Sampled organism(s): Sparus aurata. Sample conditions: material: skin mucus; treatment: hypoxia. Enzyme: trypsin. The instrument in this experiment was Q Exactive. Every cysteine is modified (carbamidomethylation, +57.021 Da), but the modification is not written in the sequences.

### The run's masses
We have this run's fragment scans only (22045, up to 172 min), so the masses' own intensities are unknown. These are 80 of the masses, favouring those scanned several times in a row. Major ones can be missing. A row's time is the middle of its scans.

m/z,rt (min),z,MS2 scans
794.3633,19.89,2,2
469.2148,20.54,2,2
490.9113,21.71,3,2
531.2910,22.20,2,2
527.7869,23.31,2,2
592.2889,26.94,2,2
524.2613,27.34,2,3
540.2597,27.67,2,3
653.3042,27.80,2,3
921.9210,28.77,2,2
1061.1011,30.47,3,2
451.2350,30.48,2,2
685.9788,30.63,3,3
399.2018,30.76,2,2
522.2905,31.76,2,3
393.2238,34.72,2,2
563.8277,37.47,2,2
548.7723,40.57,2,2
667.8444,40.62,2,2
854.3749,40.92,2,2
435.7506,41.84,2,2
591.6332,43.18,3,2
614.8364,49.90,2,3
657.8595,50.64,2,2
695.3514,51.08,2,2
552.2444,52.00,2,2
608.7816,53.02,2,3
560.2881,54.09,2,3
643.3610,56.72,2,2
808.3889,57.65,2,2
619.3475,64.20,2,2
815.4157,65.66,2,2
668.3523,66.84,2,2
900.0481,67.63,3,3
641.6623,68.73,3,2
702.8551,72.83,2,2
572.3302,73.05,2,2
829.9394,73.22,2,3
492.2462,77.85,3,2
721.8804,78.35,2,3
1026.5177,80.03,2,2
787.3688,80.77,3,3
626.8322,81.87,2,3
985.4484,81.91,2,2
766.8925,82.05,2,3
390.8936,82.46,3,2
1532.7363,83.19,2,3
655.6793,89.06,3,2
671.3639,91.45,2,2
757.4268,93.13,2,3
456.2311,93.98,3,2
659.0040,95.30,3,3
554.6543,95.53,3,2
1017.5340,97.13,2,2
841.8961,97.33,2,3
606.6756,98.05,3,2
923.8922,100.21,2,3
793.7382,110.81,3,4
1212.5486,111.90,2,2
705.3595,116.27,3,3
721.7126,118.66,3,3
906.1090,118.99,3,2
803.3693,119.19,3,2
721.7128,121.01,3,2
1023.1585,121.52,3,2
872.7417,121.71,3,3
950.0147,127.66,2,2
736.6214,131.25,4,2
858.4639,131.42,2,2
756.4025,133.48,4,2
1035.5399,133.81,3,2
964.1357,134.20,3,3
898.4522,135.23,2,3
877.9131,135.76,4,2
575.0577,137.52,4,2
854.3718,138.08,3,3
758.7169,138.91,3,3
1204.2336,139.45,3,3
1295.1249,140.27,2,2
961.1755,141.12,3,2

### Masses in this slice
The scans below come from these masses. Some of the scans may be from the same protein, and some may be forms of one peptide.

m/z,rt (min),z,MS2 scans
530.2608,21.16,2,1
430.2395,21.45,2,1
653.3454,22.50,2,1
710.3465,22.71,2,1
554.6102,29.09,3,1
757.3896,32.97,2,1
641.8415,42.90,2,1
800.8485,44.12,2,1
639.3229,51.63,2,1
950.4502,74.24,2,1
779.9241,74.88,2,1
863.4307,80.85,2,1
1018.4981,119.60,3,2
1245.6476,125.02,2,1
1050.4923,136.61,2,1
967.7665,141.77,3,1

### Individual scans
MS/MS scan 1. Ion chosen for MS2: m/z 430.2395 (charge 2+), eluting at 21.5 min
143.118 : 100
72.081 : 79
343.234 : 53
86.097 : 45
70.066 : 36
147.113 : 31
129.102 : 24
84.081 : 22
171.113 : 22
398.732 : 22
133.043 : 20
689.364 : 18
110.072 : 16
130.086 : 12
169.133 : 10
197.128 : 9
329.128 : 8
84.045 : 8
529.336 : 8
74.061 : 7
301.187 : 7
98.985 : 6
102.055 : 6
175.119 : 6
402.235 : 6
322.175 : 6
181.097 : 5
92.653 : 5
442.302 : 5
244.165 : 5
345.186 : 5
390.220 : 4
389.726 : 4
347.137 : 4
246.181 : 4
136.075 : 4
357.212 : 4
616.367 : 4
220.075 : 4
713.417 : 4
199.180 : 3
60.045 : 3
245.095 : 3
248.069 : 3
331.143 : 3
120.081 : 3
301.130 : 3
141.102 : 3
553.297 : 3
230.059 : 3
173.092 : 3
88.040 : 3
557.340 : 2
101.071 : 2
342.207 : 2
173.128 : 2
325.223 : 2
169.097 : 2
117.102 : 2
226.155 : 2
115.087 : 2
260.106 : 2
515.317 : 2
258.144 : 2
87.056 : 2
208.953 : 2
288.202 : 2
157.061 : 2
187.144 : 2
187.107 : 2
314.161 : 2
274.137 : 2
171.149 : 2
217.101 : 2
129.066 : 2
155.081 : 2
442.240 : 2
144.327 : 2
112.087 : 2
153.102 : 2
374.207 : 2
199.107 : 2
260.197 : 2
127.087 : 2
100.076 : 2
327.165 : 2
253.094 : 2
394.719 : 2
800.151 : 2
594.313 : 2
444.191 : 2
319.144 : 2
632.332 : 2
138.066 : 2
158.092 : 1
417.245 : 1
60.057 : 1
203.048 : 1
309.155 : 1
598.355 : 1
ID: AVCSVPVK, high
From: Uncharacterized LOC115591284 (LOC115591284, A0A671UTC1)
Fragment annotation: 60.045 -> immonium S | 70.066 -> immonium P | 72.081 -> immonium V | 84.081 -> immonium K-17 | 129.102 -> y1-18 | 130.086 -> y1-17 | 133.043 -> immonium C(cam) | 143.118 -> a2 | 147.113 -> y1 | 153.102 -> b2-18 | 169.097 -> internal SV-18 | 169.133 -> internal VP-28 | 171.113 -> b2 | 187.107 -> internal SV | 197.128 -> internal VP | 220.075 -> internal CS-28 | 230.059 -> internal CS-18 | 246.181 -> y2 | 248.069 -> internal CS | 260.106 -> internal VC | 325.223 -> y3-18 | 329.128 -> internal VCS-18 | 331.143 -> b3 | 343.234 -> y3 | 345.186 -> y6^2 | 347.137 -> internal VCS | 394.719 -> y7^2 | 442.302 -> y4 | 444.191 -> internal CSVP | 529.336 -> y5 | 689.364 -> y6

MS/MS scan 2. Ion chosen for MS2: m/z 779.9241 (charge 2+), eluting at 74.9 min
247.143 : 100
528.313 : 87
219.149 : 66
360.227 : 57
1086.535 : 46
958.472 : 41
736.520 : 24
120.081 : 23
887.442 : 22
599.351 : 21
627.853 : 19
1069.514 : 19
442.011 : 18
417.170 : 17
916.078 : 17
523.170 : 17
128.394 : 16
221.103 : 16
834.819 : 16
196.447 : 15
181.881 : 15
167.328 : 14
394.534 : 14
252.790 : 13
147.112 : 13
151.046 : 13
ID: VFLIQACQAPQGVK, high
From: Caspase-8-like (LOC115573378, A0A671WWF6)
Fragment annotation: 120.081 -> immonium F | 147.112 -> y1 | 219.149 -> a2 | 247.143 -> b2 | 360.227 -> b3 | 528.313 -> y5 | 599.351 -> y6 | 887.442 -> y8 | 958.472 -> y9 | 1069.514 -> y10-17 | 1086.535 -> y10

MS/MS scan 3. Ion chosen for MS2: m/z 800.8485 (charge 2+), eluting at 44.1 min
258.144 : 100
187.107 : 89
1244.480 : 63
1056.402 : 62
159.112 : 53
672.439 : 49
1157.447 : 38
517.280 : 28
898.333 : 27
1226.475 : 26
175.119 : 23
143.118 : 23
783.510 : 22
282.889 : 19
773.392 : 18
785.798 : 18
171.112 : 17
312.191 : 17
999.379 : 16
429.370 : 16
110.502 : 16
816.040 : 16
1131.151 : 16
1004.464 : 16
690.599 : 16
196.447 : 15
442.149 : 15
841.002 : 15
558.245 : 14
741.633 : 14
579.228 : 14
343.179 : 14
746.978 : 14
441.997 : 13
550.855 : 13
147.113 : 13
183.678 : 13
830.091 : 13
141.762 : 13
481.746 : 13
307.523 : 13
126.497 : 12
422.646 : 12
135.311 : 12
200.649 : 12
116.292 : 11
ID: SVAVSTGTGECDFDR, high
From: GMP reductase (GMPR2, A0A671UPA9)
Fragment annotation: 143.118 -> internal VA-28 | 159.112 -> a2 | 171.112 -> internal VA | 175.119 -> y1 | 187.107 -> b2 | 258.144 -> b3 | 579.228 -> y10^2 | 898.333 -> y7 | 999.379 -> y8 | 1056.402 -> y9 | 1157.447 -> y10 | 1226.475 -> y11-18 | 1244.480 -> y11

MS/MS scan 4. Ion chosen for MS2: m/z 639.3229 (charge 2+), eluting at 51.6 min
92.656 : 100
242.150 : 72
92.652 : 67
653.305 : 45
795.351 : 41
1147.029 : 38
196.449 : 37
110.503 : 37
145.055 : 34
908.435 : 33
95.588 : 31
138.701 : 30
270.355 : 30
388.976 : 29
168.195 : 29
ID: IQQIFGEEADK, fairly high
From: AIG1-type G domain-containing protein (A0A671X392)
Fragment annotation: 242.150 -> b2 | 795.351 -> y7 | 908.435 -> y8

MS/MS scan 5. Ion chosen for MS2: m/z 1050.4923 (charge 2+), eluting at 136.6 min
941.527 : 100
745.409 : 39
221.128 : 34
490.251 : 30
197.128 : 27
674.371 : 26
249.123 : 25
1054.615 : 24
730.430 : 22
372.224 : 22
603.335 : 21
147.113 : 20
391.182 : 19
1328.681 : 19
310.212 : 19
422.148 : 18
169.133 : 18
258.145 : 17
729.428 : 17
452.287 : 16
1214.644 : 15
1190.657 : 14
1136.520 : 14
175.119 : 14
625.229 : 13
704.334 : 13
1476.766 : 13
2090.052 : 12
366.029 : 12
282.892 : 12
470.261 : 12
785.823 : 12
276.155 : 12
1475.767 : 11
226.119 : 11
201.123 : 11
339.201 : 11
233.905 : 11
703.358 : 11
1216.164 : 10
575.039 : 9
ID: TFTDCFNCLPVAAIVDEK, high
From: Serine/threonine-protein phosphatase (ppp1caa, A0A671Y8N4)
Fragment annotation: 147.113 -> y1 | 169.133 -> internal PV-28 | 197.128 -> internal PV | 221.128 -> a2 | 249.123 -> b2 | 258.145 -> y2-18 | 276.155 -> y2 | 310.212 -> internal LPV | 339.201 -> internal PVAA | 391.182 -> y3 | 422.148 -> internal CFN | 452.287 -> internal PVAAI | 490.251 -> y4 | 603.335 -> y5 | 625.229 -> b5 | 674.371 -> y6 | 745.409 -> y7 | 941.527 -> y9 | 1054.615 -> y10 | 1214.644 -> y11 | 1328.681 -> y12 | 1475.767 -> y13 | 1476.766 -> y13 isotope

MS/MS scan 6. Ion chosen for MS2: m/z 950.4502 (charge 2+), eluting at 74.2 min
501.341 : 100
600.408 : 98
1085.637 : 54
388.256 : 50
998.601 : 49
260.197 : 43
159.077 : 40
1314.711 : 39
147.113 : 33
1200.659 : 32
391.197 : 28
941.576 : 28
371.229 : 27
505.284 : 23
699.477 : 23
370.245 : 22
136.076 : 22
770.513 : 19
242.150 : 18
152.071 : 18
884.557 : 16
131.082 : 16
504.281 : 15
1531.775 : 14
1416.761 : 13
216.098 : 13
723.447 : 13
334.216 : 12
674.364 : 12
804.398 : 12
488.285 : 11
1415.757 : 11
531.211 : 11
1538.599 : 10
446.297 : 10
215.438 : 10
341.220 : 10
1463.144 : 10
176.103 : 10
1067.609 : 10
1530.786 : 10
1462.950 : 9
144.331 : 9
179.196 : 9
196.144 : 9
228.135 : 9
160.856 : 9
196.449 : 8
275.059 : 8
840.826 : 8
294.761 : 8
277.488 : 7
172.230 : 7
ID: unknown

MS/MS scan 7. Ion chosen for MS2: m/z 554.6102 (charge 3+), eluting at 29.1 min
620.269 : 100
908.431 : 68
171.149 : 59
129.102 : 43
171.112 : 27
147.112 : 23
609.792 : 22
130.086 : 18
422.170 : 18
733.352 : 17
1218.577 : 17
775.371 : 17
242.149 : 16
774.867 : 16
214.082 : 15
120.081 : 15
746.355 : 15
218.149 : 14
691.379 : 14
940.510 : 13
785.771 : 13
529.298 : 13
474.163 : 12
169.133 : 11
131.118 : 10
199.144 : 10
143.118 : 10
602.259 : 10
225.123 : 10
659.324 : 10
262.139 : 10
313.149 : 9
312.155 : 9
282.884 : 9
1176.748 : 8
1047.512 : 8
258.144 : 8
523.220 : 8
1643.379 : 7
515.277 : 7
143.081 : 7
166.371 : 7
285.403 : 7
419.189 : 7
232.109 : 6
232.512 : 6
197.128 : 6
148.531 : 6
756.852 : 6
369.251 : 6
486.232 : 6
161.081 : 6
ID: IGSSVGNADKLPTCDK, high
From: PDZ and LIM domain 1 (elfin) (PDLIM1, A0A671XU00)
Fragment annotation: 129.102 -> y1-18 | 130.086 -> y1-17 | 143.118 -> a2 | 147.112 -> y1 | 171.112 -> b2 | 258.144 -> b3 | 262.139 -> y2 | 422.170 -> y3 | 474.163 -> internal PTCD | 523.220 -> y4 | 602.259 -> y5-18 | 609.792 -> y11^2 | 620.269 -> y5 | 659.324 -> y12^2 | 733.352 -> y6 | 746.355 -> y14^2 | 774.867 -> y15^2 | 775.371 -> y15^2 isotope | 1047.512 -> y9 | 1218.577 -> y11

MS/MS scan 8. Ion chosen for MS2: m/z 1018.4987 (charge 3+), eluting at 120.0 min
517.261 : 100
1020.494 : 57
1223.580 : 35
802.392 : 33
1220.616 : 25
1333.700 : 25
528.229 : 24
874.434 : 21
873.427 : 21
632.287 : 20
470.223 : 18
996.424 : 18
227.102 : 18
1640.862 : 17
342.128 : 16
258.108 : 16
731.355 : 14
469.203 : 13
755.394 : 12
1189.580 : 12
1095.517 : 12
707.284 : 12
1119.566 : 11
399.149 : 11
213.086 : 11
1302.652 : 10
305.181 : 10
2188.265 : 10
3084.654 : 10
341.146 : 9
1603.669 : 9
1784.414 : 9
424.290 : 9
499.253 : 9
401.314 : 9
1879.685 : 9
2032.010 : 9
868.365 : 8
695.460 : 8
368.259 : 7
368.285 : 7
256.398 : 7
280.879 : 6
ID: KVPVSEDPNEQPEDGVITVFAAVDPDTGK, high
From: Uncharacterized LOC115591284 (LOC115591284, A0A671UTC1)
Fragment annotation: 213.086 -> internal DP | 227.102 -> internal PE | 258.108 -> internal EQ | 305.181 -> y3 | 341.146 -> internal PNE | 342.128 -> internal EDP | 399.149 -> internal PEDG | 424.290 -> b4 | 469.203 -> internal PNEQ | 499.253 -> y5-18 | 517.261 -> y5 | 528.229 -> internal PVSED | 632.287 -> y6 | 731.355 -> y7 | 755.394 -> b7 | 802.392 -> y8 | 873.427 -> y9 | 874.434 -> y9 isotope | 1020.494 -> y10 | 1095.517 -> b10 | 1119.566 -> y11 | 1220.616 -> y12 | 1223.580 -> b11 | 1333.700 -> y13

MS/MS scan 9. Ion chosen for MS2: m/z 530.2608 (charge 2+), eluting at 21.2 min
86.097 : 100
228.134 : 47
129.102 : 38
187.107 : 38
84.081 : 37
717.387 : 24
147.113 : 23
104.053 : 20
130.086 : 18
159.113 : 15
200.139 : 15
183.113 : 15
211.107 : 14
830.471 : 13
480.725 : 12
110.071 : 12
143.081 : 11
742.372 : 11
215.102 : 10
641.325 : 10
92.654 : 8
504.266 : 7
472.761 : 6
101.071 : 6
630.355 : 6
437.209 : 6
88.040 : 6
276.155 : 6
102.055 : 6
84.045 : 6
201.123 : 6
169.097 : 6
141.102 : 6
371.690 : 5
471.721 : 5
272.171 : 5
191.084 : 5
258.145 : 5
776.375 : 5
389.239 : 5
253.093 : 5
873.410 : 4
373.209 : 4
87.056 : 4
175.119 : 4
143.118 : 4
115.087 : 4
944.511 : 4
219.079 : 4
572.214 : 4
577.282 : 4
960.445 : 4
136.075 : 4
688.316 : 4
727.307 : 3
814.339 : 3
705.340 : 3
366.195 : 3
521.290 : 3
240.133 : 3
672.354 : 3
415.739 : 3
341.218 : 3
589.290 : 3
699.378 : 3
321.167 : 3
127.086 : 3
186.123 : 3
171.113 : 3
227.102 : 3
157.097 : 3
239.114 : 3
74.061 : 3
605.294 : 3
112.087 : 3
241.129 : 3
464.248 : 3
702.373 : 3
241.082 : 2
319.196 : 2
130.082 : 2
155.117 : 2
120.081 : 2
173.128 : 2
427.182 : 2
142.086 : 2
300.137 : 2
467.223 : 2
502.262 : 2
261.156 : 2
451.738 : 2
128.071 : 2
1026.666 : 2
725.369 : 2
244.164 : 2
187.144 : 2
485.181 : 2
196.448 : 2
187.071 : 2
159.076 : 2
ID: VSMTHDLEK, high
From: Lysine--tRNA ligase (KARS1, A0A671XL88)
Fragment annotation: 74.061 -> immonium T | 84.045 -> immonium E-18 | 84.081 -> immonium K-17 | 86.097 -> immonium L/I | 88.040 -> immonium D | 102.055 -> immonium E | 104.053 -> immonium M | 110.071 -> immonium H | 129.102 -> y1-18 | 130.086 -> y1-17 | 147.113 -> y1 | 159.113 -> a2 | 169.097 -> b2-18 | 187.107 -> b2 | 191.084 -> internal SM-28 | 219.079 -> internal SM | 239.114 -> internal TH | 253.093 -> internal HD | 258.145 -> y2-18 | 276.155 -> y2 | 300.137 -> b3-18 | 321.167 -> y5^2 | 371.690 -> y6^2 | 389.239 -> y3 | 437.209 -> y7^2 | 467.223 -> internal THDL | 471.721 -> y8-18^2 | 480.725 -> y8^2 | 485.181 -> internal MTHD | 504.266 -> y4 | 641.325 -> y5 | 742.372 -> y6 | 873.410 -> y7 | 960.445 -> y8

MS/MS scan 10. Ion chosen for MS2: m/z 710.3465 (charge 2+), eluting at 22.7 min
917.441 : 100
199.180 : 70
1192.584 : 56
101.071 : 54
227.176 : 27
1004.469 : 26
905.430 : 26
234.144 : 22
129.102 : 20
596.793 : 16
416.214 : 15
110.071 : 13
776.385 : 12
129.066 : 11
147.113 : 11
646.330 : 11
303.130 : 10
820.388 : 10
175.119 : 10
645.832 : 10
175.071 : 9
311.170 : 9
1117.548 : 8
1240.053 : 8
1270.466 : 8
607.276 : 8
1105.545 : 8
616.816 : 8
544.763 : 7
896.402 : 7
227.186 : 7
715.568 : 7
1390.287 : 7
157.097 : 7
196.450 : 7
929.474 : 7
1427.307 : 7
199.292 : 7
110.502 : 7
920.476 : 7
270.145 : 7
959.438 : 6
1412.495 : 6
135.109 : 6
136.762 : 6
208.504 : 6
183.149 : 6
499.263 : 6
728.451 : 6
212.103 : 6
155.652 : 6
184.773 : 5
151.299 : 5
ID: SSQLSPGGVSSGSGGR, fairly high
From: Potassium channel tetramerization domain containing 2 (KCTD2, A0A671YHF2)
Fragment annotation: 101.071 -> immonium Q | 175.071 -> b2 | 175.119 -> y1 | 212.103 -> internal PGG | 303.130 -> b3 | 311.170 -> internal PGGV | 416.214 -> b4 | 607.276 -> y7 | 820.388 -> y10 | 917.441 -> y11 | 1004.469 -> y12 | 1117.548 -> y13
Looks chimeric with: IISSIEQREESK, 2+, precursor 709.88. Ions: 147.113 -> y1 | 227.176 -> b2 | 234.144 -> y2 | 776.385 -> y6 | 905.430 -> y7 | 1105.545 -> y9 | 1192.584 -> y10

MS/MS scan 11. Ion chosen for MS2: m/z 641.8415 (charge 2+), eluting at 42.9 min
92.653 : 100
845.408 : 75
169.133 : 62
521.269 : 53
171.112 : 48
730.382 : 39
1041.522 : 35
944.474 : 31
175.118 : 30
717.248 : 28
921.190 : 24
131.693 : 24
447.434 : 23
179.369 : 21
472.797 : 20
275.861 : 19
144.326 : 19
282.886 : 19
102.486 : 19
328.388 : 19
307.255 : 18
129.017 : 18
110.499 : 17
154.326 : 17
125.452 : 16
ID: VAAPVDADQLQR, high
From: Si:dkey-29p10.4 (si:dkey-29p10.4, A0A671X430)
Fragment annotation: 171.112 -> b2 | 175.118 -> y1 | 521.269 -> y9^2 | 730.382 -> y6 | 845.408 -> y7 | 944.474 -> y8 | 1041.522 -> y9

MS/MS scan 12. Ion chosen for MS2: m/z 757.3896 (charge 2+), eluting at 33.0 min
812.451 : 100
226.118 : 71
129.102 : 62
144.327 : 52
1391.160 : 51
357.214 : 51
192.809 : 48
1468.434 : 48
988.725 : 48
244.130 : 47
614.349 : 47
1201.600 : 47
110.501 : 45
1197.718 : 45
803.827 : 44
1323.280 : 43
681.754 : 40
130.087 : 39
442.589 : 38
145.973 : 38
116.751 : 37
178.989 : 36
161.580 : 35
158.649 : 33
ID: DKLTDEPTPAAEVK, fairly high
From: Poly [ADP-ribose] polymerase (parp14rs1, A0A671VZ19)
Fragment annotation: 129.102 -> y1-18 | 130.087 -> y1-17 | 226.118 -> b2-18 | 244.130 -> b2 | 357.214 -> b3 | 614.349 -> y6 | 812.451 -> y8

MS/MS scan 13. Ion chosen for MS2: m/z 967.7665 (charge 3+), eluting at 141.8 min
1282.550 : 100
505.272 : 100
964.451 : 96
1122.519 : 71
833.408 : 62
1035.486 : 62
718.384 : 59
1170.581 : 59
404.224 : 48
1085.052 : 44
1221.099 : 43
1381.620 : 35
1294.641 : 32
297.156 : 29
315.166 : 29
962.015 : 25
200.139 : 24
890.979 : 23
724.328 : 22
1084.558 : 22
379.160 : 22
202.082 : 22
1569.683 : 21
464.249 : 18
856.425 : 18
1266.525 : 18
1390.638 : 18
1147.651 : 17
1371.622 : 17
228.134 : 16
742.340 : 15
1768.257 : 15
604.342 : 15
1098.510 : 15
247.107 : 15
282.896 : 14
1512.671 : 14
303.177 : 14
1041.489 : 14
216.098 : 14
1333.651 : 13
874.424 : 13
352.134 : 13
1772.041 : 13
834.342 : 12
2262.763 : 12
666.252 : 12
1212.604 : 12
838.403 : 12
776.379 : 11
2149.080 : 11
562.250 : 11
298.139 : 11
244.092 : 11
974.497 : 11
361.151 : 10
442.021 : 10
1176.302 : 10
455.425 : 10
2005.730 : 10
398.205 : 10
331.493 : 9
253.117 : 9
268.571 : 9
ID: YTNLSYIGEGAYGMVCSAMDNVTTQR, high
From: Mitogen-activated protein kinase (MAPK3, A0A671UCI2)
Fragment annotation: 200.139 -> internal NL-28 | 216.098 -> internal TN | 228.134 -> internal NL | 244.092 -> internal GEG | 247.107 -> b2-18 | 297.156 -> internal NLS-18 | 303.177 -> y2 | 315.166 -> internal NLS | 352.134 -> internal YGM | 361.151 -> b3-18 | 379.160 -> b3 | 404.224 -> y3 | 505.272 -> y4 | 562.250 -> b5-17 | 604.342 -> y5 | 718.384 -> y6 | 724.328 -> b6-18 | 742.340 -> b6 | 833.408 -> y7 | 838.403 -> b7-17 | 964.451 -> y8 | 1035.486 -> y9 | 1041.489 -> b9 | 1098.510 -> b10 | 1122.519 -> y10 | 1282.550 -> y11 | 1371.622 -> b13-18 | 1381.620 -> y12 | 1512.671 -> y13 | 1569.683 -> y14

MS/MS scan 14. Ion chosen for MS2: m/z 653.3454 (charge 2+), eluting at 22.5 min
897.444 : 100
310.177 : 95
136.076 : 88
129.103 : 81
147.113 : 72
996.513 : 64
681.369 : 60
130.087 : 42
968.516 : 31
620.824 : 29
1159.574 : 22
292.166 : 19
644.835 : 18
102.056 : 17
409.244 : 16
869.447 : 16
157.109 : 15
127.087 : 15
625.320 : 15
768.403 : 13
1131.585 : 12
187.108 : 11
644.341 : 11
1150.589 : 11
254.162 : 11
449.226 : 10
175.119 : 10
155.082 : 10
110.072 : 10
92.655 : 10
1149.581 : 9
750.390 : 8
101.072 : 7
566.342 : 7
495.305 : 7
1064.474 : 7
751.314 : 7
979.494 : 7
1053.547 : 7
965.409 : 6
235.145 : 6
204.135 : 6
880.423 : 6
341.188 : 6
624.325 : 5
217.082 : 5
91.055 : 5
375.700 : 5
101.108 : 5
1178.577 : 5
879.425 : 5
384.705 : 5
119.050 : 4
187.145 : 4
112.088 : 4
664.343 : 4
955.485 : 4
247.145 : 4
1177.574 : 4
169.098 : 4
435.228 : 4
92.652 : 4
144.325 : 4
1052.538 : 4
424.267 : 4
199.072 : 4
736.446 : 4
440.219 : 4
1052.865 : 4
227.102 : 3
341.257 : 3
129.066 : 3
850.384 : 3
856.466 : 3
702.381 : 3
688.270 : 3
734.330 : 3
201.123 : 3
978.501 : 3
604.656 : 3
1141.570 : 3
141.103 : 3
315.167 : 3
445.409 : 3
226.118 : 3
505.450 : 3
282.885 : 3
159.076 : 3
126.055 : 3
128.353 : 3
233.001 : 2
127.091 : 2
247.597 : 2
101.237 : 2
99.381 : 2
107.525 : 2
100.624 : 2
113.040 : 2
ID: RPAVAADSEVYK, high
From: PDZ and LIM domain 1 (elfin) (PDLIM1, A0A671XU00)
Fragment annotation: 101.108 -> immonium K | 102.056 -> immonium E | 112.088 -> immonium R-17 | 129.103 -> y1-18 | 130.087 -> y1-17 | 136.076 -> immonium Y | 141.103 -> internal PA-28 | 147.113 -> y1 | 169.098 -> internal PA | 199.072 -> internal SE-18 | 217.082 -> internal SE | 254.162 -> b2 | 292.166 -> y2-18 | 310.177 -> y2 | 341.188 -> b7^2 | 375.700 -> b8-18^2 | 384.705 -> b8^2 | 409.244 -> y3 | 424.267 -> b4 | 440.219 -> b9-18^2 | 449.226 -> b9^2 | 495.305 -> b5 | 566.342 -> b6 | 625.320 -> y5 | 644.341 -> precursor-18^2 | 644.835 -> precursor-17^2 | 664.343 -> b7-17 | 681.369 -> b7 | 750.390 -> b8-18 | 768.403 -> b8 | 869.447 -> a9 | 879.425 -> b9-18 | 880.423 -> b9-17 | 897.444 -> b9 | 968.516 -> a10 | 978.501 -> b10-18 | 979.494 -> b10-17 | 996.513 -> b10 | 1131.585 -> a11 | 1141.570 -> b11-18 | 1149.581 -> y11 | 1150.589 -> y11 isotope | 1159.574 -> b11

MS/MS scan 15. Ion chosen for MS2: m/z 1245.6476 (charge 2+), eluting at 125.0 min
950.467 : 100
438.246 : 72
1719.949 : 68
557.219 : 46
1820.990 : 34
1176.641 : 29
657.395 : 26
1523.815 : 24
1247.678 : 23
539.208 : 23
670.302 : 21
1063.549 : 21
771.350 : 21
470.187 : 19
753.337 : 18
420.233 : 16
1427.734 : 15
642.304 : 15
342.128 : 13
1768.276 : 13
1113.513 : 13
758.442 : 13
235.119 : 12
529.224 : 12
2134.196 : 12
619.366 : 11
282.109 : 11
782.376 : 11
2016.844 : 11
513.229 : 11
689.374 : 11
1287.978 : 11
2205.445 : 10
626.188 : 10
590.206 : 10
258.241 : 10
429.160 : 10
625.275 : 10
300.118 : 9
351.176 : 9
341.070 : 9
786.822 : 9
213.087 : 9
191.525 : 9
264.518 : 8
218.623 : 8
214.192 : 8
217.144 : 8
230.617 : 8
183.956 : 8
ID: SPDEGAITPVYLALLPAGATDPHGK, high
From: carbonyl reductase (NADPH) (CBR1, A0A671WT62)
Fragment annotation: 213.087 -> internal PD | 235.119 -> internal PH | 282.109 -> b3-18 | 300.118 -> b3 | 342.128 -> internal PDE | 420.233 -> y4-18 | 429.160 -> b4 | 438.246 -> y4 | 470.187 -> internal PDEGA | 513.229 -> internal PAGATD | 529.224 -> a6 | 539.208 -> b6-18 | 557.219 -> b6 | 642.304 -> a7 | 657.395 -> internal PVYLAL | 670.302 -> b7 | 753.337 -> b8-18 | 771.350 -> b8 | 782.376 -> y8 | 950.467 -> y10 | 1063.549 -> y11 | 1176.641 -> y12 | 1247.678 -> y13 | 1427.734 -> b14 | 1523.815 -> y15 | 1719.949 -> y17 | 1820.990 -> y18

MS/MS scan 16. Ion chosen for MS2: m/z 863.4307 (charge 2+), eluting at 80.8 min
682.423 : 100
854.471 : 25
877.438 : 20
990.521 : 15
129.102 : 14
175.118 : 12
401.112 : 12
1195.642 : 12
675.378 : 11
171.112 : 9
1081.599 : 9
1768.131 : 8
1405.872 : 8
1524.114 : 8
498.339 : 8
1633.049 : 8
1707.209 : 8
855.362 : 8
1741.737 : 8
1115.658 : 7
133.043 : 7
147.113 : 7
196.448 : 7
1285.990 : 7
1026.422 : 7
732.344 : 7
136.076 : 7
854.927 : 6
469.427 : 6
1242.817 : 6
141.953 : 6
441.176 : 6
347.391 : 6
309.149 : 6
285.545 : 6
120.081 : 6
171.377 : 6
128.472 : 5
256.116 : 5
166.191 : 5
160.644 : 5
ID: QECLNNIGDPSPLIR, fairly high
From: Transportin 2 (LOC115575248, A0A671WT06)
Fragment annotation: 133.043 -> immonium C(cam) | 171.112 -> internal IG | 175.118 -> y1 | 401.112 -> b3-17 | 498.339 -> y4 | 682.423 -> y6 | 854.471 -> y8 | 855.362 -> b7-17 | 1026.422 -> b9-18 | 1081.599 -> y10 | 1195.642 -> y11

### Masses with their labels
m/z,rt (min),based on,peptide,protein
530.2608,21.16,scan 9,VSMTHDLEK,KARS1
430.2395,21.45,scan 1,AVCSVPVK,Uncharacterized LOC115591284 (A0A671UTC1)
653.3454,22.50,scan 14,RPAVAADSEVYK,PDLIM1
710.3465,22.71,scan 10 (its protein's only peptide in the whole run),SSQLSPGGVSSGSGGR,KCTD2 (rests on one peptide)
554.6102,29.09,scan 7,IGSSVGNADKLPTCDK,PDLIM1
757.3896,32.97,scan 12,DKLTDEPTPAAEVK,parp14rs1
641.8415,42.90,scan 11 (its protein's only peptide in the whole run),VAAPVDADQLQR,si:dkey-29p10.4 (rests on one peptide)
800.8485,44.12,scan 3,SVAVSTGTGECDFDR,GMPR2
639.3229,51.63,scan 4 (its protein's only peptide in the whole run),IQQIFGEEADK,AIG1-type G domain-containing protein (A0A671X392) (rests on one peptide)
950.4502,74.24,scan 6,unassigned,-
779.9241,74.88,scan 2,VFLIQACQAPQGVK,Caspase-8-like (A0A671WWF6)
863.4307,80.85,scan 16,QECLNNIGDPSPLIR,Transportin 2 (A0A671WT06)
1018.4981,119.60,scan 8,KVPVSEDPNEQPEDGVITVFAAVDPDTGK,Uncharacterized LOC115591284 (A0A671UTC1)
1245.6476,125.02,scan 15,SPDEGAITPVYLALLPAGATDPHGK,CBR1
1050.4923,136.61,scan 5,TFTDCFNCLPVAAIVDEK,ppp1caa
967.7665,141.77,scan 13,YTNLSYIGEGAYGMVCSAMDNVTTQR,MAPK3

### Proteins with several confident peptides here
- Scans 1 and 8: 2 peptides of Uncharacterized LOC115591284 (LOC115591284, A0A671UTC1). These scans cover residues 512-540 and 902-909 of its 2029 residues.
- Scans 7 and 14: 2 peptides of PDZ and LIM domain 1 (elfin) (PDLIM1, A0A671XU00). These scans cover residues 183-194 and 240-255 of its 322 residues.